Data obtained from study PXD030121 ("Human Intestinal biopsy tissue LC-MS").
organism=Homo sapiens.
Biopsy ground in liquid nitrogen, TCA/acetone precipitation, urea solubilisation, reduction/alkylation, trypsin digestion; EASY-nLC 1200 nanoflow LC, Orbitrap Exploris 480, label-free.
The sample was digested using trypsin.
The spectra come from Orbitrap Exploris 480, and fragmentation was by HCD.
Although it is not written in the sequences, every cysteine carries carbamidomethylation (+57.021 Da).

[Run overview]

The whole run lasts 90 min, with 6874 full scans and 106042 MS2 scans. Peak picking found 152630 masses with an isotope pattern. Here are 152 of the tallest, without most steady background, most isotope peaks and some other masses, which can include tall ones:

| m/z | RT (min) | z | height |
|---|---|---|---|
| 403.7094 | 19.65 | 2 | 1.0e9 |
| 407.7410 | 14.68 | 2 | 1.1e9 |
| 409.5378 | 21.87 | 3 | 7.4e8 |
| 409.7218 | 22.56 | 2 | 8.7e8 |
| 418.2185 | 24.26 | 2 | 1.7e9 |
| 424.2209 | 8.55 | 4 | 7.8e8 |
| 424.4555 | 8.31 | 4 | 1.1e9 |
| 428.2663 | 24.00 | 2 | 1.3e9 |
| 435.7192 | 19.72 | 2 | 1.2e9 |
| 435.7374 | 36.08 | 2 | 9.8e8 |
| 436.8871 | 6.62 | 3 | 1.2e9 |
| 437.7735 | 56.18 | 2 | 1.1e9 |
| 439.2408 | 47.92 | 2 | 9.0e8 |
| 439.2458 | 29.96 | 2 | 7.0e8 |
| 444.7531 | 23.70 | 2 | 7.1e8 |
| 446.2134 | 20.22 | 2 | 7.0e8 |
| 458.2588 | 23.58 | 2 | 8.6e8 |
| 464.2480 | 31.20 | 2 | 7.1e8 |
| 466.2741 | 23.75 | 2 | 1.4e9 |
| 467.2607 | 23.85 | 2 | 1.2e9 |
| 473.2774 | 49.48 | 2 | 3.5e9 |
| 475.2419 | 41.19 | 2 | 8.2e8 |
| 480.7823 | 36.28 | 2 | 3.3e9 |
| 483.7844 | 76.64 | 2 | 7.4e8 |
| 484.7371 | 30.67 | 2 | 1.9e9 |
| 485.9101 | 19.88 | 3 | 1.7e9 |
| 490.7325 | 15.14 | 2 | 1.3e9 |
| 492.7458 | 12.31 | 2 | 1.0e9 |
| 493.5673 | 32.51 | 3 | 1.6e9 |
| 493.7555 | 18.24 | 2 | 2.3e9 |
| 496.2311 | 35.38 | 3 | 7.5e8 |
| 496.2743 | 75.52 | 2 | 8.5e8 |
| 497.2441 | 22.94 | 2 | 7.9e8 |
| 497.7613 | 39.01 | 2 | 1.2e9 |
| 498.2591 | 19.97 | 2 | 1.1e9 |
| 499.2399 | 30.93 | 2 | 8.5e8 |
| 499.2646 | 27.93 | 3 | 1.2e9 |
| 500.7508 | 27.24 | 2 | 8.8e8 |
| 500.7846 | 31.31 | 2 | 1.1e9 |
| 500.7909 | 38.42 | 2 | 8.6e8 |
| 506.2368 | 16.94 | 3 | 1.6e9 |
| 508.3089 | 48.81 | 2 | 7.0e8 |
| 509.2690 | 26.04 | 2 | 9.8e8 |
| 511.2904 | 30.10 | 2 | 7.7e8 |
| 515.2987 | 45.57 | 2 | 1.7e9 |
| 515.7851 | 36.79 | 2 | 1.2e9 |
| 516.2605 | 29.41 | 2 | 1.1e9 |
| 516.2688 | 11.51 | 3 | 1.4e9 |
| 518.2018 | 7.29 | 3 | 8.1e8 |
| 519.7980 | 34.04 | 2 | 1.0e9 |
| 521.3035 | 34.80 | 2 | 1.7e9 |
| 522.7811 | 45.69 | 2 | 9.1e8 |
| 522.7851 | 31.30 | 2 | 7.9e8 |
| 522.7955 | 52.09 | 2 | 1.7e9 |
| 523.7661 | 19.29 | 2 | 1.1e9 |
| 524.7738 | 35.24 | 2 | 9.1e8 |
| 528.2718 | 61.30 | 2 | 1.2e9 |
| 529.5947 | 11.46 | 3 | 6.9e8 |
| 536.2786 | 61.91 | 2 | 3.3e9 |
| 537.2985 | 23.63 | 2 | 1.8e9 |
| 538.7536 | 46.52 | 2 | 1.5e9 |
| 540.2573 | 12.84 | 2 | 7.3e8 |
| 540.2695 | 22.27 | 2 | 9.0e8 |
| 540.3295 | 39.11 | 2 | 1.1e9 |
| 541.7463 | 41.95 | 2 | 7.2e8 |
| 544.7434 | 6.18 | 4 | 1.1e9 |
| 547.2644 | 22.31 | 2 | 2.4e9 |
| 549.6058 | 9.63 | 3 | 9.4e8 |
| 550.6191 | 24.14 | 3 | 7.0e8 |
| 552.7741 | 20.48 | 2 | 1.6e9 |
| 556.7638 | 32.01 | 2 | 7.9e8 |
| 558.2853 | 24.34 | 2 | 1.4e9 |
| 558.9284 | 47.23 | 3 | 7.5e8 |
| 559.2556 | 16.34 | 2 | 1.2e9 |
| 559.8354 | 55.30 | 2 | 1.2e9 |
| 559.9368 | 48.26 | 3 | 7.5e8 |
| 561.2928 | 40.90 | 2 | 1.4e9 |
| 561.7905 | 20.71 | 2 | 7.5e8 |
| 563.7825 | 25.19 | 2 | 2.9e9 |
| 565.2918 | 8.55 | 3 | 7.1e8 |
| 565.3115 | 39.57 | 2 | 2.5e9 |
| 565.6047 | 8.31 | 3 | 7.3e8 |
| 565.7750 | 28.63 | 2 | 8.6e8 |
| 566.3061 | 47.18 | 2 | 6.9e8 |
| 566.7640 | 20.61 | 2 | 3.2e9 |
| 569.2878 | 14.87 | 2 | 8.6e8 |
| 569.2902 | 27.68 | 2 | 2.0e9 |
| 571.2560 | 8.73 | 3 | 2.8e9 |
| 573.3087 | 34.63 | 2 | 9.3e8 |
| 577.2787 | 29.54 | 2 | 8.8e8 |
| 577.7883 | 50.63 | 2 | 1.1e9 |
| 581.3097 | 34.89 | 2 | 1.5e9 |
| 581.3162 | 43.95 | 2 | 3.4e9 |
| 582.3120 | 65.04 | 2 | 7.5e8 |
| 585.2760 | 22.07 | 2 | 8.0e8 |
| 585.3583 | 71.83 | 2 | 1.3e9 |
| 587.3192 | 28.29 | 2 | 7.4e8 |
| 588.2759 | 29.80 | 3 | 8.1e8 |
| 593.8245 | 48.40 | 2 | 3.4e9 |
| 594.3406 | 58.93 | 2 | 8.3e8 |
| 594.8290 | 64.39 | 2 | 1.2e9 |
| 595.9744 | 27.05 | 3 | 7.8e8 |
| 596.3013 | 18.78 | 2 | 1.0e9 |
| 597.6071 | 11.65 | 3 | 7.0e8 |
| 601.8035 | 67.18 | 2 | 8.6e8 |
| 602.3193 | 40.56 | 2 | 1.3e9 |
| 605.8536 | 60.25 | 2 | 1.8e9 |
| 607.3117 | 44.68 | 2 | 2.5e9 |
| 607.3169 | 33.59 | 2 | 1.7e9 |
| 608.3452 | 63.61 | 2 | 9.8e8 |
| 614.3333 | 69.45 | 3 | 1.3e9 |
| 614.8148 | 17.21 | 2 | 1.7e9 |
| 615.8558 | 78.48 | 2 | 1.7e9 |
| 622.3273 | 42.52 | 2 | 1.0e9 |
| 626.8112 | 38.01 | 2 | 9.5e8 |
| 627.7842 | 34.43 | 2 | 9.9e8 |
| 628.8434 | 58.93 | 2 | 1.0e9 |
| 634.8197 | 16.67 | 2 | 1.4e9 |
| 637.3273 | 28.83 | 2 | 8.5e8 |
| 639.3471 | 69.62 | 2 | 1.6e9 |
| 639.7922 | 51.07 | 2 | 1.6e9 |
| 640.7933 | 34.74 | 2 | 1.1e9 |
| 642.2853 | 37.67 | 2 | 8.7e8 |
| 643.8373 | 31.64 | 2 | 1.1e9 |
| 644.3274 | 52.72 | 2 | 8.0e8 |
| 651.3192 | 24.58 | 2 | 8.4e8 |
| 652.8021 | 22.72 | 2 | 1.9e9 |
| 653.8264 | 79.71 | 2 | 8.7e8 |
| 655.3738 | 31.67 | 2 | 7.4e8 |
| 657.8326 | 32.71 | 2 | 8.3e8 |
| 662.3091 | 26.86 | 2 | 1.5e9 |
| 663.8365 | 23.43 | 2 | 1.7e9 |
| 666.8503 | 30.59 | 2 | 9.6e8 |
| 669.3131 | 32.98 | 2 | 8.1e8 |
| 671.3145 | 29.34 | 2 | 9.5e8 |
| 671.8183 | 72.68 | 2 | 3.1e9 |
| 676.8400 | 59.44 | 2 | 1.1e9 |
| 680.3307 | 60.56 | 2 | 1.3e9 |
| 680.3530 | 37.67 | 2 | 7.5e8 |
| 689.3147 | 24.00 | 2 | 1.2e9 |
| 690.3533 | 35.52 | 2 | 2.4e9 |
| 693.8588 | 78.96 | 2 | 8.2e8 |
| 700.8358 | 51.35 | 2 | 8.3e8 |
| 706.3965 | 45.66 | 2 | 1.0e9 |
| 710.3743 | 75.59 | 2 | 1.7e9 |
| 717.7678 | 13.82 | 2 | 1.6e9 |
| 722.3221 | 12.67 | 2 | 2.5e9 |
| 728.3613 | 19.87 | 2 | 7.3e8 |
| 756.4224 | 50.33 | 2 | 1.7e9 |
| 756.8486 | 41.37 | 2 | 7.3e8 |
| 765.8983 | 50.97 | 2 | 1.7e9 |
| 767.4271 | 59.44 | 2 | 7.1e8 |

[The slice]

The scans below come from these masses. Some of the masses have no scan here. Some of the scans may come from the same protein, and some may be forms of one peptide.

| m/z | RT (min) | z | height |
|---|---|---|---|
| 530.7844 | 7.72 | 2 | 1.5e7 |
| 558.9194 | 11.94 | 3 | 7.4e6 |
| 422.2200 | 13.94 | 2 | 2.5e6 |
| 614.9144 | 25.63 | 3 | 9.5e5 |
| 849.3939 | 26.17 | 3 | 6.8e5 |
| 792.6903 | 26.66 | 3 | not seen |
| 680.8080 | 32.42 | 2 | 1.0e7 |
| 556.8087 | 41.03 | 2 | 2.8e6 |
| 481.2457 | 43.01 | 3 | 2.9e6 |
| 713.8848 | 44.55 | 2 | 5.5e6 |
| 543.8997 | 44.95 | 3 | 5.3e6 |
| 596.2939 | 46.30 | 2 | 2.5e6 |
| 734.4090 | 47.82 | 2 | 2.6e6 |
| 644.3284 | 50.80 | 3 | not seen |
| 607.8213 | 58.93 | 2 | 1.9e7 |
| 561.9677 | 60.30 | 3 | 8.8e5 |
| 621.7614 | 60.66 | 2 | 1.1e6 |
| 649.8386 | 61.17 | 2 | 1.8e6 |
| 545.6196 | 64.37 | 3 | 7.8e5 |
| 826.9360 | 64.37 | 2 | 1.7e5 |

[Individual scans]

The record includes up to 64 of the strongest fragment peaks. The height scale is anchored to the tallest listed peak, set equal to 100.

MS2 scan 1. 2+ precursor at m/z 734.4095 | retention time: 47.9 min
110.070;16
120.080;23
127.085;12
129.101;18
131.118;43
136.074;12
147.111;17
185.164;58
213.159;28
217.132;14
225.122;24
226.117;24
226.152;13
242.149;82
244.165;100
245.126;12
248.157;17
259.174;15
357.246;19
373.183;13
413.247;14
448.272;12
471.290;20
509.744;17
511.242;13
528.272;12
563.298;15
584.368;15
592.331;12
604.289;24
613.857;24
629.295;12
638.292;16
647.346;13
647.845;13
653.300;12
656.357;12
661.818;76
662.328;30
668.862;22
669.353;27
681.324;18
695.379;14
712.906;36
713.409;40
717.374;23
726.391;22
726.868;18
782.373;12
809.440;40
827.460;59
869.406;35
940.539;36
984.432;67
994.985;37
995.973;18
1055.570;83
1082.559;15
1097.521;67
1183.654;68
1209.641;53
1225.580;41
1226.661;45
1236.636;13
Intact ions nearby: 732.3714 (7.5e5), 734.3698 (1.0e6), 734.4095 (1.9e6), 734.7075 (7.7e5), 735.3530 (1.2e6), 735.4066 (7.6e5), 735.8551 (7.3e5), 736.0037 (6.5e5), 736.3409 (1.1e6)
Interpreted peaks:
- y1, 147.111
- y2, 244.165
- y3, 357.246
- y4, 471.290
- y5, 584.368
- y6, 713.409
- y7, 827.460
- y8, 940.539
- y9, 1055.570
- y10, 1226.661
- b2, 242.149
- b3, 413.247
- b4, 528.272
- y1-H2O, 129.101
- y2-H2O, 226.152
- y7-H2O, 809.440
- y10-NH3, 1209.641
- y11-H2O 2+, 668.862
- y11-NH3 2+, 669.353
- b2-NH3, 225.122
- b4-NH3, 511.242
First choice: IQK[Carbamyl]DINELNLPK (90%)

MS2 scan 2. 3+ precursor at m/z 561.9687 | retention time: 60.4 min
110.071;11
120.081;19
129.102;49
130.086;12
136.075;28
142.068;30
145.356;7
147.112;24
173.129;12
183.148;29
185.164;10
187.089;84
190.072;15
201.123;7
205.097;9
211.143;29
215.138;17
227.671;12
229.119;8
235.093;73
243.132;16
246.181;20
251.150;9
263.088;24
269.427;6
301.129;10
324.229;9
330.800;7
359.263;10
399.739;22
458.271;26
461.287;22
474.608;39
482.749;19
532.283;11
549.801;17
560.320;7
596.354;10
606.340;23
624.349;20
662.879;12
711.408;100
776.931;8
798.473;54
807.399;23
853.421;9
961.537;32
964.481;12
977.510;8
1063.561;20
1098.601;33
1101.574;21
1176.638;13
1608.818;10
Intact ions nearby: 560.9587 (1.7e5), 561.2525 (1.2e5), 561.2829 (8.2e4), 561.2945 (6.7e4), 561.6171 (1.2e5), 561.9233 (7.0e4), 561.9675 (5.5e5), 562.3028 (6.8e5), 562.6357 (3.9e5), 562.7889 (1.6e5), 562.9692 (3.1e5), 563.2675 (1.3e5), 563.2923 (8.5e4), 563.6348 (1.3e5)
Interpreted peaks:
- y1, 147.112
- y2, 246.181
- y3, 359.263
- y7, 798.473
- y7 2+, 399.739
- y8, 961.537
- y9, 1098.601
- y9 2+, 549.801
- y10 2+, 606.340
- y11 2+, 662.879
- y12 2+, 711.408
- y12 3+, 474.608
- y13 2+, 776.931
- b2, 263.088
- y1-H2O, 129.102
- y1-NH3, 130.086
- a2, 235.093
- PI-CO internal, 183.148
- EV-CO internal, 201.123
- PI internal, 211.143
- EV internal, 229.119
- IH internal, 251.150
- HY internal, 301.129
- PII internal, 324.229
- PIIH internal, 461.287
- PIIHY internal, 624.349
- imm. H, 110.071
- imm. Y, 136.075
First choice: MMPIIHYPNEVIVK (99%)

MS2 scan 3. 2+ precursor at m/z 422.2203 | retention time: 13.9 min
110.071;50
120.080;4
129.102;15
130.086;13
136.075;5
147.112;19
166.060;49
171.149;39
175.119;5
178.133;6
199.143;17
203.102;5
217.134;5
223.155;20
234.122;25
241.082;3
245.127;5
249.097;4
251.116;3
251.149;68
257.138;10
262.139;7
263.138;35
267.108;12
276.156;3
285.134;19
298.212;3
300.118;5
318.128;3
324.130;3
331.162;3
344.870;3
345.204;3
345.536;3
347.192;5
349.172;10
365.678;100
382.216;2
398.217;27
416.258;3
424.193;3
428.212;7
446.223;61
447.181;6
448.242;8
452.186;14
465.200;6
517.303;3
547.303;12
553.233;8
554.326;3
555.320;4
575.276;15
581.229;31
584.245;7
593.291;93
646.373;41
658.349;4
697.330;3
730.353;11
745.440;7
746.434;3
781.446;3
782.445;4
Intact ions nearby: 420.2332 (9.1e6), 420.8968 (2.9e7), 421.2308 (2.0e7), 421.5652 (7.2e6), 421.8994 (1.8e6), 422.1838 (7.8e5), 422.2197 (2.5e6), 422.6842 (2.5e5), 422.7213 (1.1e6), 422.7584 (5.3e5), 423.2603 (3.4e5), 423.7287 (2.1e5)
Interpreted peaks:
- y1, 147.112
- y2, 262.139
- y3, 349.172
- y4, 446.223
- y5, 593.291
- y6, 730.353
- y6 2+, 365.678
- b2, 251.149
- b3, 398.217
- b6, 697.330
- y1-H2O, 129.102
- y1-NH3, 130.086
- y3-H2O, 331.162
- y4-H2O, 428.212
- y5-H2O, 575.276
- a2, 223.155
- FP-CO internal, 217.134
- FP internal, 245.127
- HF-CO internal, 257.138
- HF internal, 285.134
- PSD internal, 300.118
- imm. H, 110.071
- imm. F, 120.080
First choice: IHFPSDK (99%)
Probable second peptide in the scan: VVVVTAEK (2+, m/z 422.76): b2 199.143, y2 276.156, b3 298.212, y3 347.192, y5 547.303, y6 646.373, y7 745.440

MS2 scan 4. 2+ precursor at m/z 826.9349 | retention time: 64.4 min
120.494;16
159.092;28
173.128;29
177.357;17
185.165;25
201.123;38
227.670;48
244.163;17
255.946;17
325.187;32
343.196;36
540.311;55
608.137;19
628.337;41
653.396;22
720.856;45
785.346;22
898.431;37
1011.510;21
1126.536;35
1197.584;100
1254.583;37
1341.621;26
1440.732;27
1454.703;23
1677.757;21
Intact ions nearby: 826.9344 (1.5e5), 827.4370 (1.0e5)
Interpreted peaks:
- y6, 785.346
- y7, 898.431
- y8, 1011.510
- y9, 1126.536
- y10, 1197.584
- b4, 343.196
- b4-H2O, 325.187
- a3, 244.163
First choice: ALSAIADLLTNEHER (90%)

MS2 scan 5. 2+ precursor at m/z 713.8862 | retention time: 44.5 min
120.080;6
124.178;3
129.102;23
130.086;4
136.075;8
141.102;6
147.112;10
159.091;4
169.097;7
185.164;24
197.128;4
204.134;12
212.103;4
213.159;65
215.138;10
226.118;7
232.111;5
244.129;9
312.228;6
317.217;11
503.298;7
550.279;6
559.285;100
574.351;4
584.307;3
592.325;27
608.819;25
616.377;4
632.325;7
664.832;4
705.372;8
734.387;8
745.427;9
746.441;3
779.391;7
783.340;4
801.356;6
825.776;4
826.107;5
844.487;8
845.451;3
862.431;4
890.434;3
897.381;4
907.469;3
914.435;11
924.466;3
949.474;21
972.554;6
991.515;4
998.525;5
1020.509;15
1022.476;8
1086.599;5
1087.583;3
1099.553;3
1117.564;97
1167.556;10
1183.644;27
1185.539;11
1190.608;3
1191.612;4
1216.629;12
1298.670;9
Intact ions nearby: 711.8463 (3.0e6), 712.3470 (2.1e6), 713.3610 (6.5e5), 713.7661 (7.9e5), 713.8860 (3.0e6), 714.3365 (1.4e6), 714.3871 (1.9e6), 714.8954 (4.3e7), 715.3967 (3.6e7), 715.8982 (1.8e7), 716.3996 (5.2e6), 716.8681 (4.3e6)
Interpreted peaks:
- y1, 147.112
- y3, 317.217
- y4, 503.298
- y5, 616.377
- y6, 745.427
- y7, 844.487
- y8, 972.554
- y9, 1086.599
- y10, 1183.644
- y10 2+, 592.325
- y11, 1298.670
- b2, 244.129
- b8, 924.466
- b10, 1167.556
- y1-H2O, 129.102
- y1-NH3, 130.086
- b2-H2O, 226.118
- b8-NH3, 907.469
- b11-NH3 2+, 632.325
- prec-NH3 2+, 705.372
- imm. W, 159.091
First choice: KDPNQVELWGLK (99%)

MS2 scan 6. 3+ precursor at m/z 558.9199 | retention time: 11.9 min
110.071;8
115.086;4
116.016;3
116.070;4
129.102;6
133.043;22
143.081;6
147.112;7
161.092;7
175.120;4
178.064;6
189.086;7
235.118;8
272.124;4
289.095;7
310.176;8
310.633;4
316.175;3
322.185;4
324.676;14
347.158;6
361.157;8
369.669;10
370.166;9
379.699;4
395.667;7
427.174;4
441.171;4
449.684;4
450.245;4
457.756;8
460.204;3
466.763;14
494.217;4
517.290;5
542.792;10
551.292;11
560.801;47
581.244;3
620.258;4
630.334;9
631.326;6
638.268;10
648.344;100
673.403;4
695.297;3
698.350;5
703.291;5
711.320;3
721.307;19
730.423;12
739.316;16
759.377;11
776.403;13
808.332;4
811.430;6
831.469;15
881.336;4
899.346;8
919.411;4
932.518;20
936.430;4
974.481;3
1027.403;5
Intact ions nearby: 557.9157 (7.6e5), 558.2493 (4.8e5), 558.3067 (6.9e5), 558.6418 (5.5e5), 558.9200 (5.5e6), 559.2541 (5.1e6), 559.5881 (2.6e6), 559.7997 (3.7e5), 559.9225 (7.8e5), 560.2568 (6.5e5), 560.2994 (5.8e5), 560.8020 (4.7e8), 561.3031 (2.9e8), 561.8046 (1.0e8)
Interpreted peaks:
- y1, 175.120
- y2, 322.185
- y3, 450.245
- y4, 551.292
- y5, 648.344
- y5 2+, 324.676
- y6, 776.403
- y7, 936.430
- b2, 235.118
- b4, 494.217
- b5, 581.244
- b6, 638.268
- b7, 739.316
- b7 2+, 370.166
- b8, 899.346
- b9, 1027.403
- y5-H2O, 630.334
- y6-NH3, 759.377
- y6-H2O 2+, 379.699
- y7-NH3, 919.411
- y7-NH3 2+, 460.204
- b3-H2O, 316.175
- b6-H2O, 620.258
- b6-H2O 2+, 310.633
- b7-H2O, 721.307
- b7-H2O 2+, 361.157
- b8-H2O, 881.336
- b8-H2O 2+, 441.171
- a7, 711.320
- CQ internal, 289.095
- imm. H, 110.071
- imm. C(cam), 133.043
First choice: HPVCSGTCQPTQFR (99%)

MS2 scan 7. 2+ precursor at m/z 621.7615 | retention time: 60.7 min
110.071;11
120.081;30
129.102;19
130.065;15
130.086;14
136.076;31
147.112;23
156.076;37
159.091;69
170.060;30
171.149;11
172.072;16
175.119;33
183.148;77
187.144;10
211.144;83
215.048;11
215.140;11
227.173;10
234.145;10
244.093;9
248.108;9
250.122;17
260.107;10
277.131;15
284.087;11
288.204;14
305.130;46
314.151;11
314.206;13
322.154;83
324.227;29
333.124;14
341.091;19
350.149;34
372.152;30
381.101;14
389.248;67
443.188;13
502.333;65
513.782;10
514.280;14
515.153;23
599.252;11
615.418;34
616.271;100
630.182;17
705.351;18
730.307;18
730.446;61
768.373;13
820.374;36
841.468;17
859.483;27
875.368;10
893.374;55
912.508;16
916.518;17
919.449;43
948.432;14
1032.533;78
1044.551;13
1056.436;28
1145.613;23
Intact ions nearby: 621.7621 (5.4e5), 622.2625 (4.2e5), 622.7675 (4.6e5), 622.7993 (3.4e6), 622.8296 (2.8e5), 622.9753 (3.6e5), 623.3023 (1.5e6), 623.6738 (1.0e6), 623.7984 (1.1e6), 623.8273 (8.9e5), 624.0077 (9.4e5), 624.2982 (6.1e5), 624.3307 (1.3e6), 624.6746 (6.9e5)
Interpreted peaks:
- y1, 156.076
- y3, 372.152
- y5, 616.271
- y6, 730.307
- y7, 893.374
- y8, 1056.436
- b2, 350.149
- y7-H2O, 875.368
- a2, 322.154
- imm. H, 110.071
- imm. F, 120.081
- imm. Y, 136.076
- imm. W, 159.091
First choice: WYYNPFSEH (99%)

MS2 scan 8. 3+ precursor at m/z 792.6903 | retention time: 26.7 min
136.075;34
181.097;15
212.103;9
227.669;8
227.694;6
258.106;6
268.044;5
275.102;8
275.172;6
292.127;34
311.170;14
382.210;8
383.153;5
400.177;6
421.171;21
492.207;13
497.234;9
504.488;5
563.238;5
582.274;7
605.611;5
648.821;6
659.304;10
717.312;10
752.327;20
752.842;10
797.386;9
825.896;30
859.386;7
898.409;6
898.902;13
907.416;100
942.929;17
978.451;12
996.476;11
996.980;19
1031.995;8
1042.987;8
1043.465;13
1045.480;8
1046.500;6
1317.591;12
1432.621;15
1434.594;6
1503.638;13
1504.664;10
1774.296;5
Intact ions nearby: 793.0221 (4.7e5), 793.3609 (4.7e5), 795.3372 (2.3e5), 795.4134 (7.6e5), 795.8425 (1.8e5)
Interpreted peaks:
- y3, 275.172
- y5, 582.274
- y10, 1045.480
- y13, 1317.591
- y13 2+, 659.304
- y14, 1432.621
- y15, 1503.638
- y15 2+, 752.327
- y18 2+, 907.416
- y19 2+, 942.929
- y20 2+, 978.451
- y21 2+, 1042.987
- b2, 292.127
- b3, 421.171
- b4, 492.207
- b5, 563.238
- y18-H2O 2+, 898.409
- y18-NH3 2+, 898.902
- b2-NH3, 275.102
- PN internal, 212.103
- QE internal, 258.106
- PNV internal, 311.170
- APNV internal, 382.210
- PNVAN[Deamidated] internal, 497.234
- imm. Y, 136.075
First choice: YQEAAPNVAN[Deamidated]NTGPHAASCFGAK (85%)

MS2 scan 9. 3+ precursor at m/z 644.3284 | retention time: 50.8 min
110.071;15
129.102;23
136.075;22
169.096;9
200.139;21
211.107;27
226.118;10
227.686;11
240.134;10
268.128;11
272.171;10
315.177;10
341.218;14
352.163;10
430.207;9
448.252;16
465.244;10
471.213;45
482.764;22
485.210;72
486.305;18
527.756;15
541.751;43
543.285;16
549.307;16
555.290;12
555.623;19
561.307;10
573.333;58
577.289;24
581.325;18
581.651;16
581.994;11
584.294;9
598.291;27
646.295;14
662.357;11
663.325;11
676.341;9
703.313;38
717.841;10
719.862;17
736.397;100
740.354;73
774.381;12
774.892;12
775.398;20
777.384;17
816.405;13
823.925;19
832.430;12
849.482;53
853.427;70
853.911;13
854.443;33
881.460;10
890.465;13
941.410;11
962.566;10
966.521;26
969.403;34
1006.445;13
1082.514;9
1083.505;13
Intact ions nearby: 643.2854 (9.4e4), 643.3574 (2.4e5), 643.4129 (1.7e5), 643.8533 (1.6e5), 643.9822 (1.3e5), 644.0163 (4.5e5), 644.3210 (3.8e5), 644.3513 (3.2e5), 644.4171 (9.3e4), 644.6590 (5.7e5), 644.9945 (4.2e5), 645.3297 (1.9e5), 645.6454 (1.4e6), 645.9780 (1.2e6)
Interpreted peaks:
- y2, 272.171
- y4, 486.305
- y5, 573.333
- y6, 736.397
- y7, 849.482
- y8, 962.566
- y11 2+, 662.357
- y12 2+, 719.862
- y14 2+, 832.430
- y14 3+, 555.290
- b2, 211.107
- b3, 268.128
- b9, 969.403
- b9 2+, 485.210
- b10, 1082.514
- b10 2+, 541.751
- b11 2+, 598.291
- y13-H2O 2+, 774.892
- y13-NH3 2+, 775.398
- y14-NH3 2+, 823.925
- a3, 240.134
- PQ internal, 226.118
- imm. H, 110.071
- imm. Y, 136.075
- y14 3+ 13C, 555.623
First choice: LN[Ammonia-loss]GPQDHSHLLYSTIPR (70%)

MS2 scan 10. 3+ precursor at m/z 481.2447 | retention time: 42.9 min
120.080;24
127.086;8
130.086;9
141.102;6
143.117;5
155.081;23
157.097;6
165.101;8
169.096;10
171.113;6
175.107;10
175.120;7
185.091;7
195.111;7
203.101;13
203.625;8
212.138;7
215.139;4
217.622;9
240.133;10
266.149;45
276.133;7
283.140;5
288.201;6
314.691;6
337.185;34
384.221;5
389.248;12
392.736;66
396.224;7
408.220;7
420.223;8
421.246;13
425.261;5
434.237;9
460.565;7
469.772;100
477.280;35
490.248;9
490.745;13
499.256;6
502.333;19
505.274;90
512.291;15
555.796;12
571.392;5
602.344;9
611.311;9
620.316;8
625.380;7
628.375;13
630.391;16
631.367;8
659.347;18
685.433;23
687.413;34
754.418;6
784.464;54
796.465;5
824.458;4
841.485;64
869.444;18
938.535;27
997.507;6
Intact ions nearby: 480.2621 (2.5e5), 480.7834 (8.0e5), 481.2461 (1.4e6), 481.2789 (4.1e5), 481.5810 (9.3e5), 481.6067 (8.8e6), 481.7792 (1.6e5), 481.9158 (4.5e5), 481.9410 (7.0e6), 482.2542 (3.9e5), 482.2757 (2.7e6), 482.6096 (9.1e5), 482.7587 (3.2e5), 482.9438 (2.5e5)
Interpreted peaks:
- y1, 175.120
- y2, 288.201
- y3, 425.261
- y4, 512.291
- y5, 625.380
- y6, 754.418
- y7, 869.444
- y8, 997.507
- y8 2+, 499.256
- y9 2+, 555.796
- y10 2+, 620.316
- b2, 203.101
- y8-H2O 2+, 490.248
- y8-NH3 2+, 490.745
- y10-H2O 2+, 611.311
- b2-H2O, 185.091
- a2, 175.107
First choice: TTELQDELSHLR (90%)

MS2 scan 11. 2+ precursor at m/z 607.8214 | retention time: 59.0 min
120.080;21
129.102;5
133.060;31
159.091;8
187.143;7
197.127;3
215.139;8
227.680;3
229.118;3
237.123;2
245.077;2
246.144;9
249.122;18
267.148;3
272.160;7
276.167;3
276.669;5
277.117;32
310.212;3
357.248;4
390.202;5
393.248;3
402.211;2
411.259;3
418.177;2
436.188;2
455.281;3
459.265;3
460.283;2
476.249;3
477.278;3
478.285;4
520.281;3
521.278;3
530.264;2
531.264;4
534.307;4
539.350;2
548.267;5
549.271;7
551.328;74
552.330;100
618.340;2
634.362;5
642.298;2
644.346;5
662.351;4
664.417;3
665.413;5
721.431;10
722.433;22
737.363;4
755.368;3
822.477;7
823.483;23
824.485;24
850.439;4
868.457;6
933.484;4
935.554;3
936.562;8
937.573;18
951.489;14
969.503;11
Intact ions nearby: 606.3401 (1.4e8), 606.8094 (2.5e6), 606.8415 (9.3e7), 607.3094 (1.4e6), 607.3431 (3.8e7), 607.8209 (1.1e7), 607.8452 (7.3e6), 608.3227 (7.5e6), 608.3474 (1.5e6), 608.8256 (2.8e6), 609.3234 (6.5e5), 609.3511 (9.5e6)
Interpreted peaks:
- y1, 133.060
- y2, 246.144
- y4, 460.283
- b2, 245.077
- b6, 755.368
- b7, 868.457
- b8, 969.503
- y2-NH3, 229.118
- y8-NH3 2+, 477.278
- y9-H2O 2+, 534.307
- b6-H2O, 737.363
- b7-H2O, 850.439
- b8-H2O, 951.489
- b8-H2O 2+, 476.249
- imm. W, 159.091
First choice: EDWKPVLTIN (99%)

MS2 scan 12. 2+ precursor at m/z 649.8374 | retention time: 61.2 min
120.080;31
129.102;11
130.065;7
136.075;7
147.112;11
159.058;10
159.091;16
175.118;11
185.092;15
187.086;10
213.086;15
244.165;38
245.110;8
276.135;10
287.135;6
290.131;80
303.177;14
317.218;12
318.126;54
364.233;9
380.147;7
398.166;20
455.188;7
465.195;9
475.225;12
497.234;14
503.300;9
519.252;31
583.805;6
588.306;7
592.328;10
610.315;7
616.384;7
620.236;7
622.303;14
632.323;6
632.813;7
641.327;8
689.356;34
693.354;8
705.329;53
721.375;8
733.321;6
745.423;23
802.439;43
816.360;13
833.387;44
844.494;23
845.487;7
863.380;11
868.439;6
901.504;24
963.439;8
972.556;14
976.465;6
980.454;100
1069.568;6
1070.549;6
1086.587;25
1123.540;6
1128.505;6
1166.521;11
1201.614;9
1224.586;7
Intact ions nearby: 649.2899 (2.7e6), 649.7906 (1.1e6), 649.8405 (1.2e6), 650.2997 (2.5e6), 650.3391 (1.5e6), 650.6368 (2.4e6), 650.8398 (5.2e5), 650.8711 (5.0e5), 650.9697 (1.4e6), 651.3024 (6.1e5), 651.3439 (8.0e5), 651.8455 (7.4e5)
Compared with scan 5, this peptide measures about 128.10 Da lighter. Recurring here: that scan's y3, y4, y5, y6, y7, y8, y9 and y10 2+.
Interpreted peaks:
- y1, 147.112
- y3, 317.218
- y4, 503.300
- y5, 616.384
- y6, 745.423
- y7, 844.494
- y8, 972.556
- y9, 1086.587
- y10 2+, 592.328
- b2, 213.086
- b4, 455.188
- y1-H2O, 129.102
- y9-NH3, 1069.568
- y10-NH3 2+, 583.805
- a2, 185.092
- prec-NH3 2+, 641.327
- imm. W, 159.091
First choice: DPNQVELWGLK (99%)
Probable second peptide in the scan: MWFQWSEQR (2+, m/z 649.29): y1 175.118, y2 303.177, b2 318.126, b3 465.195, y4 519.252, y5 705.329, y6 833.387, y7 980.454

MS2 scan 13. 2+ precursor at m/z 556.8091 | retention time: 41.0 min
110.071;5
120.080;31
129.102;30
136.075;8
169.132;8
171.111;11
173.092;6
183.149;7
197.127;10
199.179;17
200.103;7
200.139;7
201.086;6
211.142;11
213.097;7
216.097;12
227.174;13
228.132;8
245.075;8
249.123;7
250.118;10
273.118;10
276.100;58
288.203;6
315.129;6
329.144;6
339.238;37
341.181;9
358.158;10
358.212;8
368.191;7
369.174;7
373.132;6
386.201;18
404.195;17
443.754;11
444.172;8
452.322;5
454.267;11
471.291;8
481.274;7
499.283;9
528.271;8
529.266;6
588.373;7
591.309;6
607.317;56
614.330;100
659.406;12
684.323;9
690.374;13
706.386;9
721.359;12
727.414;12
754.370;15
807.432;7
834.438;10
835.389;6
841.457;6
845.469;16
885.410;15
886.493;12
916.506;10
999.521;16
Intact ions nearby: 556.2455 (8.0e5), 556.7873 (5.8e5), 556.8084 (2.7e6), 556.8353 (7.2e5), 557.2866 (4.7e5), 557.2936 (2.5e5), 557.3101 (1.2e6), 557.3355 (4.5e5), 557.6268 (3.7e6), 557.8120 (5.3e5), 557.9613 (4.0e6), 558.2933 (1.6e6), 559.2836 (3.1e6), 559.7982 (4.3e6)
Interpreted peaks:
- y2, 276.100
- y3, 404.195
- y5, 614.330
- y6, 727.414
- y7, 841.457
- y9, 999.521
- b2, 171.111
- b4, 386.201
- b5, 499.283
- b4-H2O, 368.191
- b4-NH3, 369.174
- b5-H2O, 481.274
- a5, 471.291
- GTN internal, 273.118
- PLK internal, 339.238
- LPLK internal, 452.322
First choice: IGTNLPLKPC (99%)

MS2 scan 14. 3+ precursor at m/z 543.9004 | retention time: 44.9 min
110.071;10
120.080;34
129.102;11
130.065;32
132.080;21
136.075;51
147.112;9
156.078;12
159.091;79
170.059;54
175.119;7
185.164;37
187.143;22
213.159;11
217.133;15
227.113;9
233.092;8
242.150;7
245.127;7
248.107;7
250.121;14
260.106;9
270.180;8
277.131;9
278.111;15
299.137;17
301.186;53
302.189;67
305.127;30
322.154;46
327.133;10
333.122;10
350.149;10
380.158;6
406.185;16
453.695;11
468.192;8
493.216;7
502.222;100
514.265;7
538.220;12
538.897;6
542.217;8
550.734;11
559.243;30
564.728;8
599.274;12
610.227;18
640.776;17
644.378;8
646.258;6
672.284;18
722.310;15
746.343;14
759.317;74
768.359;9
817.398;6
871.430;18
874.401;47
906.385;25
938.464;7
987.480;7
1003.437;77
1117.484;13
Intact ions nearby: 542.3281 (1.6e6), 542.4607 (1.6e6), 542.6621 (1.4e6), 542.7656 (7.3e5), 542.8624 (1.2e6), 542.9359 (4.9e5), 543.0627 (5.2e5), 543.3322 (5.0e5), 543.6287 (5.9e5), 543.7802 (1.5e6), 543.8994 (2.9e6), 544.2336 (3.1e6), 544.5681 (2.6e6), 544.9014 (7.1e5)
Relative to scan 7, the neutral mass is about 387.17 Da heavier. The peaks in common include scan 7's b2. Shifted by that mass: that scan's y3 to 759.317 (y6 here), y5 to 1003.437 (y8 here), y6 to 1117.484 (y9 here).
Interpreted peaks:
- y1, 175.119
- y3, 406.185
- y5, 672.284
- y6, 759.317
- y7, 906.385
- y7 2+, 453.695
- y8, 1003.437
- y8 2+, 502.222
- y9, 1117.484
- y9 2+, 559.243
- y10 2+, 640.776
- y11 2+, 722.310
- b2, 350.149
- y8-H2O 2+, 493.216
- y9-NH3 2+, 550.734
- b4-NH3, 610.227
- a2, 322.154
- prec-NH3 3+, 538.220
- PF-CO internal, 217.133
- PF internal, 245.127
- YN internal, 278.111
- YY-CO internal, 299.137
- YY internal, 327.133
- imm. H, 110.071
- imm. F, 120.080
- imm. Y, 136.075
- imm. W, 159.091
First choice: WYYNPFSEHCAR (99%)

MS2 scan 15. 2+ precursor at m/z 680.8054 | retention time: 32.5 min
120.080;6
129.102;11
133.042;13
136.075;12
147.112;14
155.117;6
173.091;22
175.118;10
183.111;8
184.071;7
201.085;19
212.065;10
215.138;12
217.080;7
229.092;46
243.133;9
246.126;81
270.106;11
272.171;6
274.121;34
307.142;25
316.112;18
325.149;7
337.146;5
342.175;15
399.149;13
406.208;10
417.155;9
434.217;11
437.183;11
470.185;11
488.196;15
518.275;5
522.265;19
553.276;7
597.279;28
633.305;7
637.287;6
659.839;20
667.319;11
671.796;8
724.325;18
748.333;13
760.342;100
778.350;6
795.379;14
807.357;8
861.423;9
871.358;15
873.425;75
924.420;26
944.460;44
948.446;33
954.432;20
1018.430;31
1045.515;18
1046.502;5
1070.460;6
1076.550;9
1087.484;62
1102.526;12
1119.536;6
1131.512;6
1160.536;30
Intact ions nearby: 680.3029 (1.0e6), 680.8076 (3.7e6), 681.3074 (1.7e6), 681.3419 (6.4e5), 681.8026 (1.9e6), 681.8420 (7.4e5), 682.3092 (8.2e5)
Interpreted peaks:
- y1, 147.112
- y2, 307.142
- y3, 406.208
- y4, 553.276
- y5, 667.319
- y6, 795.379
- y7, 924.420
- y8, 1087.484
- b2, 274.121
- b3, 437.183
- y1-H2O, 129.102
- y6-NH3, 778.350
- y8-NH3, 1070.460
- a1, 133.042
- a2, 246.126
- prec-H2O 2+, 671.796
- imm. F, 120.080
- imm. Y, 136.075
First choice: CLYEQNFVCK (99%)

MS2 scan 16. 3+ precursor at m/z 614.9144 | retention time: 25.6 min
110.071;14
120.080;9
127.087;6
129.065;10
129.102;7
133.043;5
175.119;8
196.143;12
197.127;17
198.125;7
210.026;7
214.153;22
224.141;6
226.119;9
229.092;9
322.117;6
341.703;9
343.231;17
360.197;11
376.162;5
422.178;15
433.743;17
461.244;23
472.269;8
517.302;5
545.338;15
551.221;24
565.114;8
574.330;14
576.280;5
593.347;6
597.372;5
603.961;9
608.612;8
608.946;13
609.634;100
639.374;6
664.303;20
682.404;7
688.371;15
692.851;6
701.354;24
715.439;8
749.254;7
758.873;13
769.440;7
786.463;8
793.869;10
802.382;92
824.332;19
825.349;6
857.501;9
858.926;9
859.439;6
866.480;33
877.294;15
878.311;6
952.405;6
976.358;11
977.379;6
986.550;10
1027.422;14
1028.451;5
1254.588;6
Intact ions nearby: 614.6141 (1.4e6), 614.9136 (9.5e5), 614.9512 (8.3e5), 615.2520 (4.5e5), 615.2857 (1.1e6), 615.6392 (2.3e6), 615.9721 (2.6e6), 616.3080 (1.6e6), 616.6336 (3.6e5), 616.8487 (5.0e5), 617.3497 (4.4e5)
Interpreted peaks:
- y1, 175.119
- y3, 422.178
- y4, 551.221
- y5, 664.303
- y6, 824.332
- y7, 952.405
- b2, 229.092
- b3, 376.162
- imm. F, 120.080
- imm. C(cam), 133.043
First choice: NNFEEEQQCLESCR (90%)
Probable second peptide in the scan: QISDGEREELNLTANR (3+, m/z 615.64): y3 360.197, y4 461.244, y5 574.330, y6 688.371

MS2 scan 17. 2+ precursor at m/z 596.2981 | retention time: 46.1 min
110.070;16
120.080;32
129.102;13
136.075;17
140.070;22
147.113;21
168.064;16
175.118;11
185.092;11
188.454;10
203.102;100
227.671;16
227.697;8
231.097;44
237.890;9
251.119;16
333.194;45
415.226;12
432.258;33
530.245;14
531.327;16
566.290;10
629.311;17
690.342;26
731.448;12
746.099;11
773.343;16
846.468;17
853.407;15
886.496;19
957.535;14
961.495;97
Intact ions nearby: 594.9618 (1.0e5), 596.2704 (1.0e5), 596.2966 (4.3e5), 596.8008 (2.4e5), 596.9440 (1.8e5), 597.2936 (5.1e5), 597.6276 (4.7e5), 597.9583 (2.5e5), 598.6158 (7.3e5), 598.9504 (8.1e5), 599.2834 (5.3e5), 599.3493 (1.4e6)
Interpreted peaks:
- y1, 147.113
- y2, 333.194
- y3, 432.258
- y4, 531.327
- y6, 731.448
- y7, 846.468
- y8, 961.495
- b2, 231.097
- y1-H2O, 129.102
- y3-NH3, 415.226
- a2, 203.102
First choice: TEDDSLVVWK (99%)

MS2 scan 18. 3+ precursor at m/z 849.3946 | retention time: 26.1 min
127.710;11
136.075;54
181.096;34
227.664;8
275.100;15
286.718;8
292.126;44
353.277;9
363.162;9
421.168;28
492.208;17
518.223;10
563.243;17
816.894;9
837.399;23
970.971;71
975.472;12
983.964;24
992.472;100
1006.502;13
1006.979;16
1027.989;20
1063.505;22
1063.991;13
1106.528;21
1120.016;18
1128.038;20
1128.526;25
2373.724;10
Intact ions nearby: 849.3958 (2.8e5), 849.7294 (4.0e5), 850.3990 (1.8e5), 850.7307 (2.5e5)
Interpreted peaks: none
First choice: unknown

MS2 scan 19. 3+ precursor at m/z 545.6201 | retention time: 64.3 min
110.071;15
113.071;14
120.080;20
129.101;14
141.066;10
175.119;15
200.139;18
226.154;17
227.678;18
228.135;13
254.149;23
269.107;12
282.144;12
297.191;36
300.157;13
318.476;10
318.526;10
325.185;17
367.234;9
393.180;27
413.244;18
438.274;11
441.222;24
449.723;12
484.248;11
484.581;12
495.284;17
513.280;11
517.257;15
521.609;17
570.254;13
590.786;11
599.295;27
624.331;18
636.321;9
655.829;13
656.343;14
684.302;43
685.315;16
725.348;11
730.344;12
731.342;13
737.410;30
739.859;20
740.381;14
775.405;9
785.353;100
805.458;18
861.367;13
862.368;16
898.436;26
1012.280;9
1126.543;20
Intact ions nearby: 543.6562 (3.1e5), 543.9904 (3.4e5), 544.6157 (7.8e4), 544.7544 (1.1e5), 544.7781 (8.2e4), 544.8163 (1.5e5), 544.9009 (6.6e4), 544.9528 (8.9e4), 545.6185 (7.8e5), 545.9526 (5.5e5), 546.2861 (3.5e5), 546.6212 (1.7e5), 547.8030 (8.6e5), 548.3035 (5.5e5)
Against scan 4, the neutral mass is about 18.02 Da lighter. The peaks in common include that scan's y6, y7 and y9. Moved by the same mass: that scan's b4 to 325.185.
Interpreted peaks:
- y1, 175.119
- y3, 441.222
- y4, 570.254
- y5, 684.302
- y6, 785.353
- y6 2+, 393.180
- y7, 898.436
- y7 2+, 449.723
- y9, 1126.543
- y10 2+, 599.295
- y11 2+, 655.829
- y13 3+, 484.248
- b3, 254.149
- b4, 325.185
- b5, 438.274
- b7, 624.331
- b8, 737.410
- y10-NH3 2+, 590.786
- a3, 226.154
- a4, 297.191
- S[Dehydrated]A-CO internal, 113.071
- S[Dehydrated]A internal, 141.066
- IAD internal, 300.157
- LS[Dehydrated]AI internal, 367.234
- imm. H, 110.071
- y13 3+ 13C, 484.581
First choice: ALS[Dehydrated]AIADLLTNEHER (80%)

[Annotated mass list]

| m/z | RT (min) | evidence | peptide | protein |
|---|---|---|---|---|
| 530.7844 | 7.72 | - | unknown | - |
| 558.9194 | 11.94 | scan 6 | HPVCSGTCQPTQFR | SPINT1 |
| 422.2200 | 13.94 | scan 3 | IHFPSDK | SPINT1 |
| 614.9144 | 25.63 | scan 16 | NNFEEEQQCLESCR | SPINT1 |
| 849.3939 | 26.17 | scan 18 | unknown | - |
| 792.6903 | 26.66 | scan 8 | YQEAAPNVAN[Deamidated]NTGPHAASCFGAK | CTNND1 |
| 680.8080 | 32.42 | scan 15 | CLYEQNFVCK | SPINT1 |
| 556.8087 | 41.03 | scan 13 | IGTNLPLKPC | MTFR1L |
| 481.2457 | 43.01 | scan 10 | TTELQDELSHLR | MTFR1L |
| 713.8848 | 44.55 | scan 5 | KDPNQVELWGLK | SPINT1 |
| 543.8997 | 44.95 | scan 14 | WYYNPFSEHCAR | SPINT1 |
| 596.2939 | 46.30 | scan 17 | TEDDSLVVWK | NEK9 |
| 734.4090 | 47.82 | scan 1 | IQK[Carbamyl]DINELNLPK | UBE2M |
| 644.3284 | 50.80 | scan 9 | LN[Ammonia-loss]GPQDHSHLLYSTIPR (uncertain) | CTNND1, if the peptide is right |
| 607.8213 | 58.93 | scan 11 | EDWKPVLTIN | UBE2M |
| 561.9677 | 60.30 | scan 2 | MMPIIHYPNEVIVK | RTN4IP1 |
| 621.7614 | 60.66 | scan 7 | WYYNPFSEH | SPINT1 |
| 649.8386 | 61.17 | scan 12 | DPNQVELWGLK | SPINT1 |
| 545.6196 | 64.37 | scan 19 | ALS[Dehydrated]AIADLLTNEHER (uncertain) | CTNND1, if the peptide is right |
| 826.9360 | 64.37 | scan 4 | ALSAIADLLTNEHER | CTNND1 |

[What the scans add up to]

- Scans 1 and 11: 2 peptides of NEDD8-conjugating enzyme Ubc12 (UBE2M, P61081). These scans cover residues 34-45 and 117-126 of its 183 residues.
- Scans 3, 5, 6, 7, 12, 14, 15 and 16: 8 peptides of Kunitz-type protease inhibitor 1 (SPINT1, O43278). These scans cover residues 121-130, 203-214, 328-341, 382-388, 407-418 and 429-442 of its 529 residues.
- Scans 4 and 8: 2 peptides of Catenin delta-1 (CTNND1, O60716). These scans cover residues 600-622 and 711-725 of its 968 residues. Scans 9 and 19 may belong here too.
- Scans 10 and 13: 2 peptides of Mitochondrial fission regulator 1-like (MTFR1L, Q9H019). These scans cover residues 28-37 and 128-139 of its 292 residues.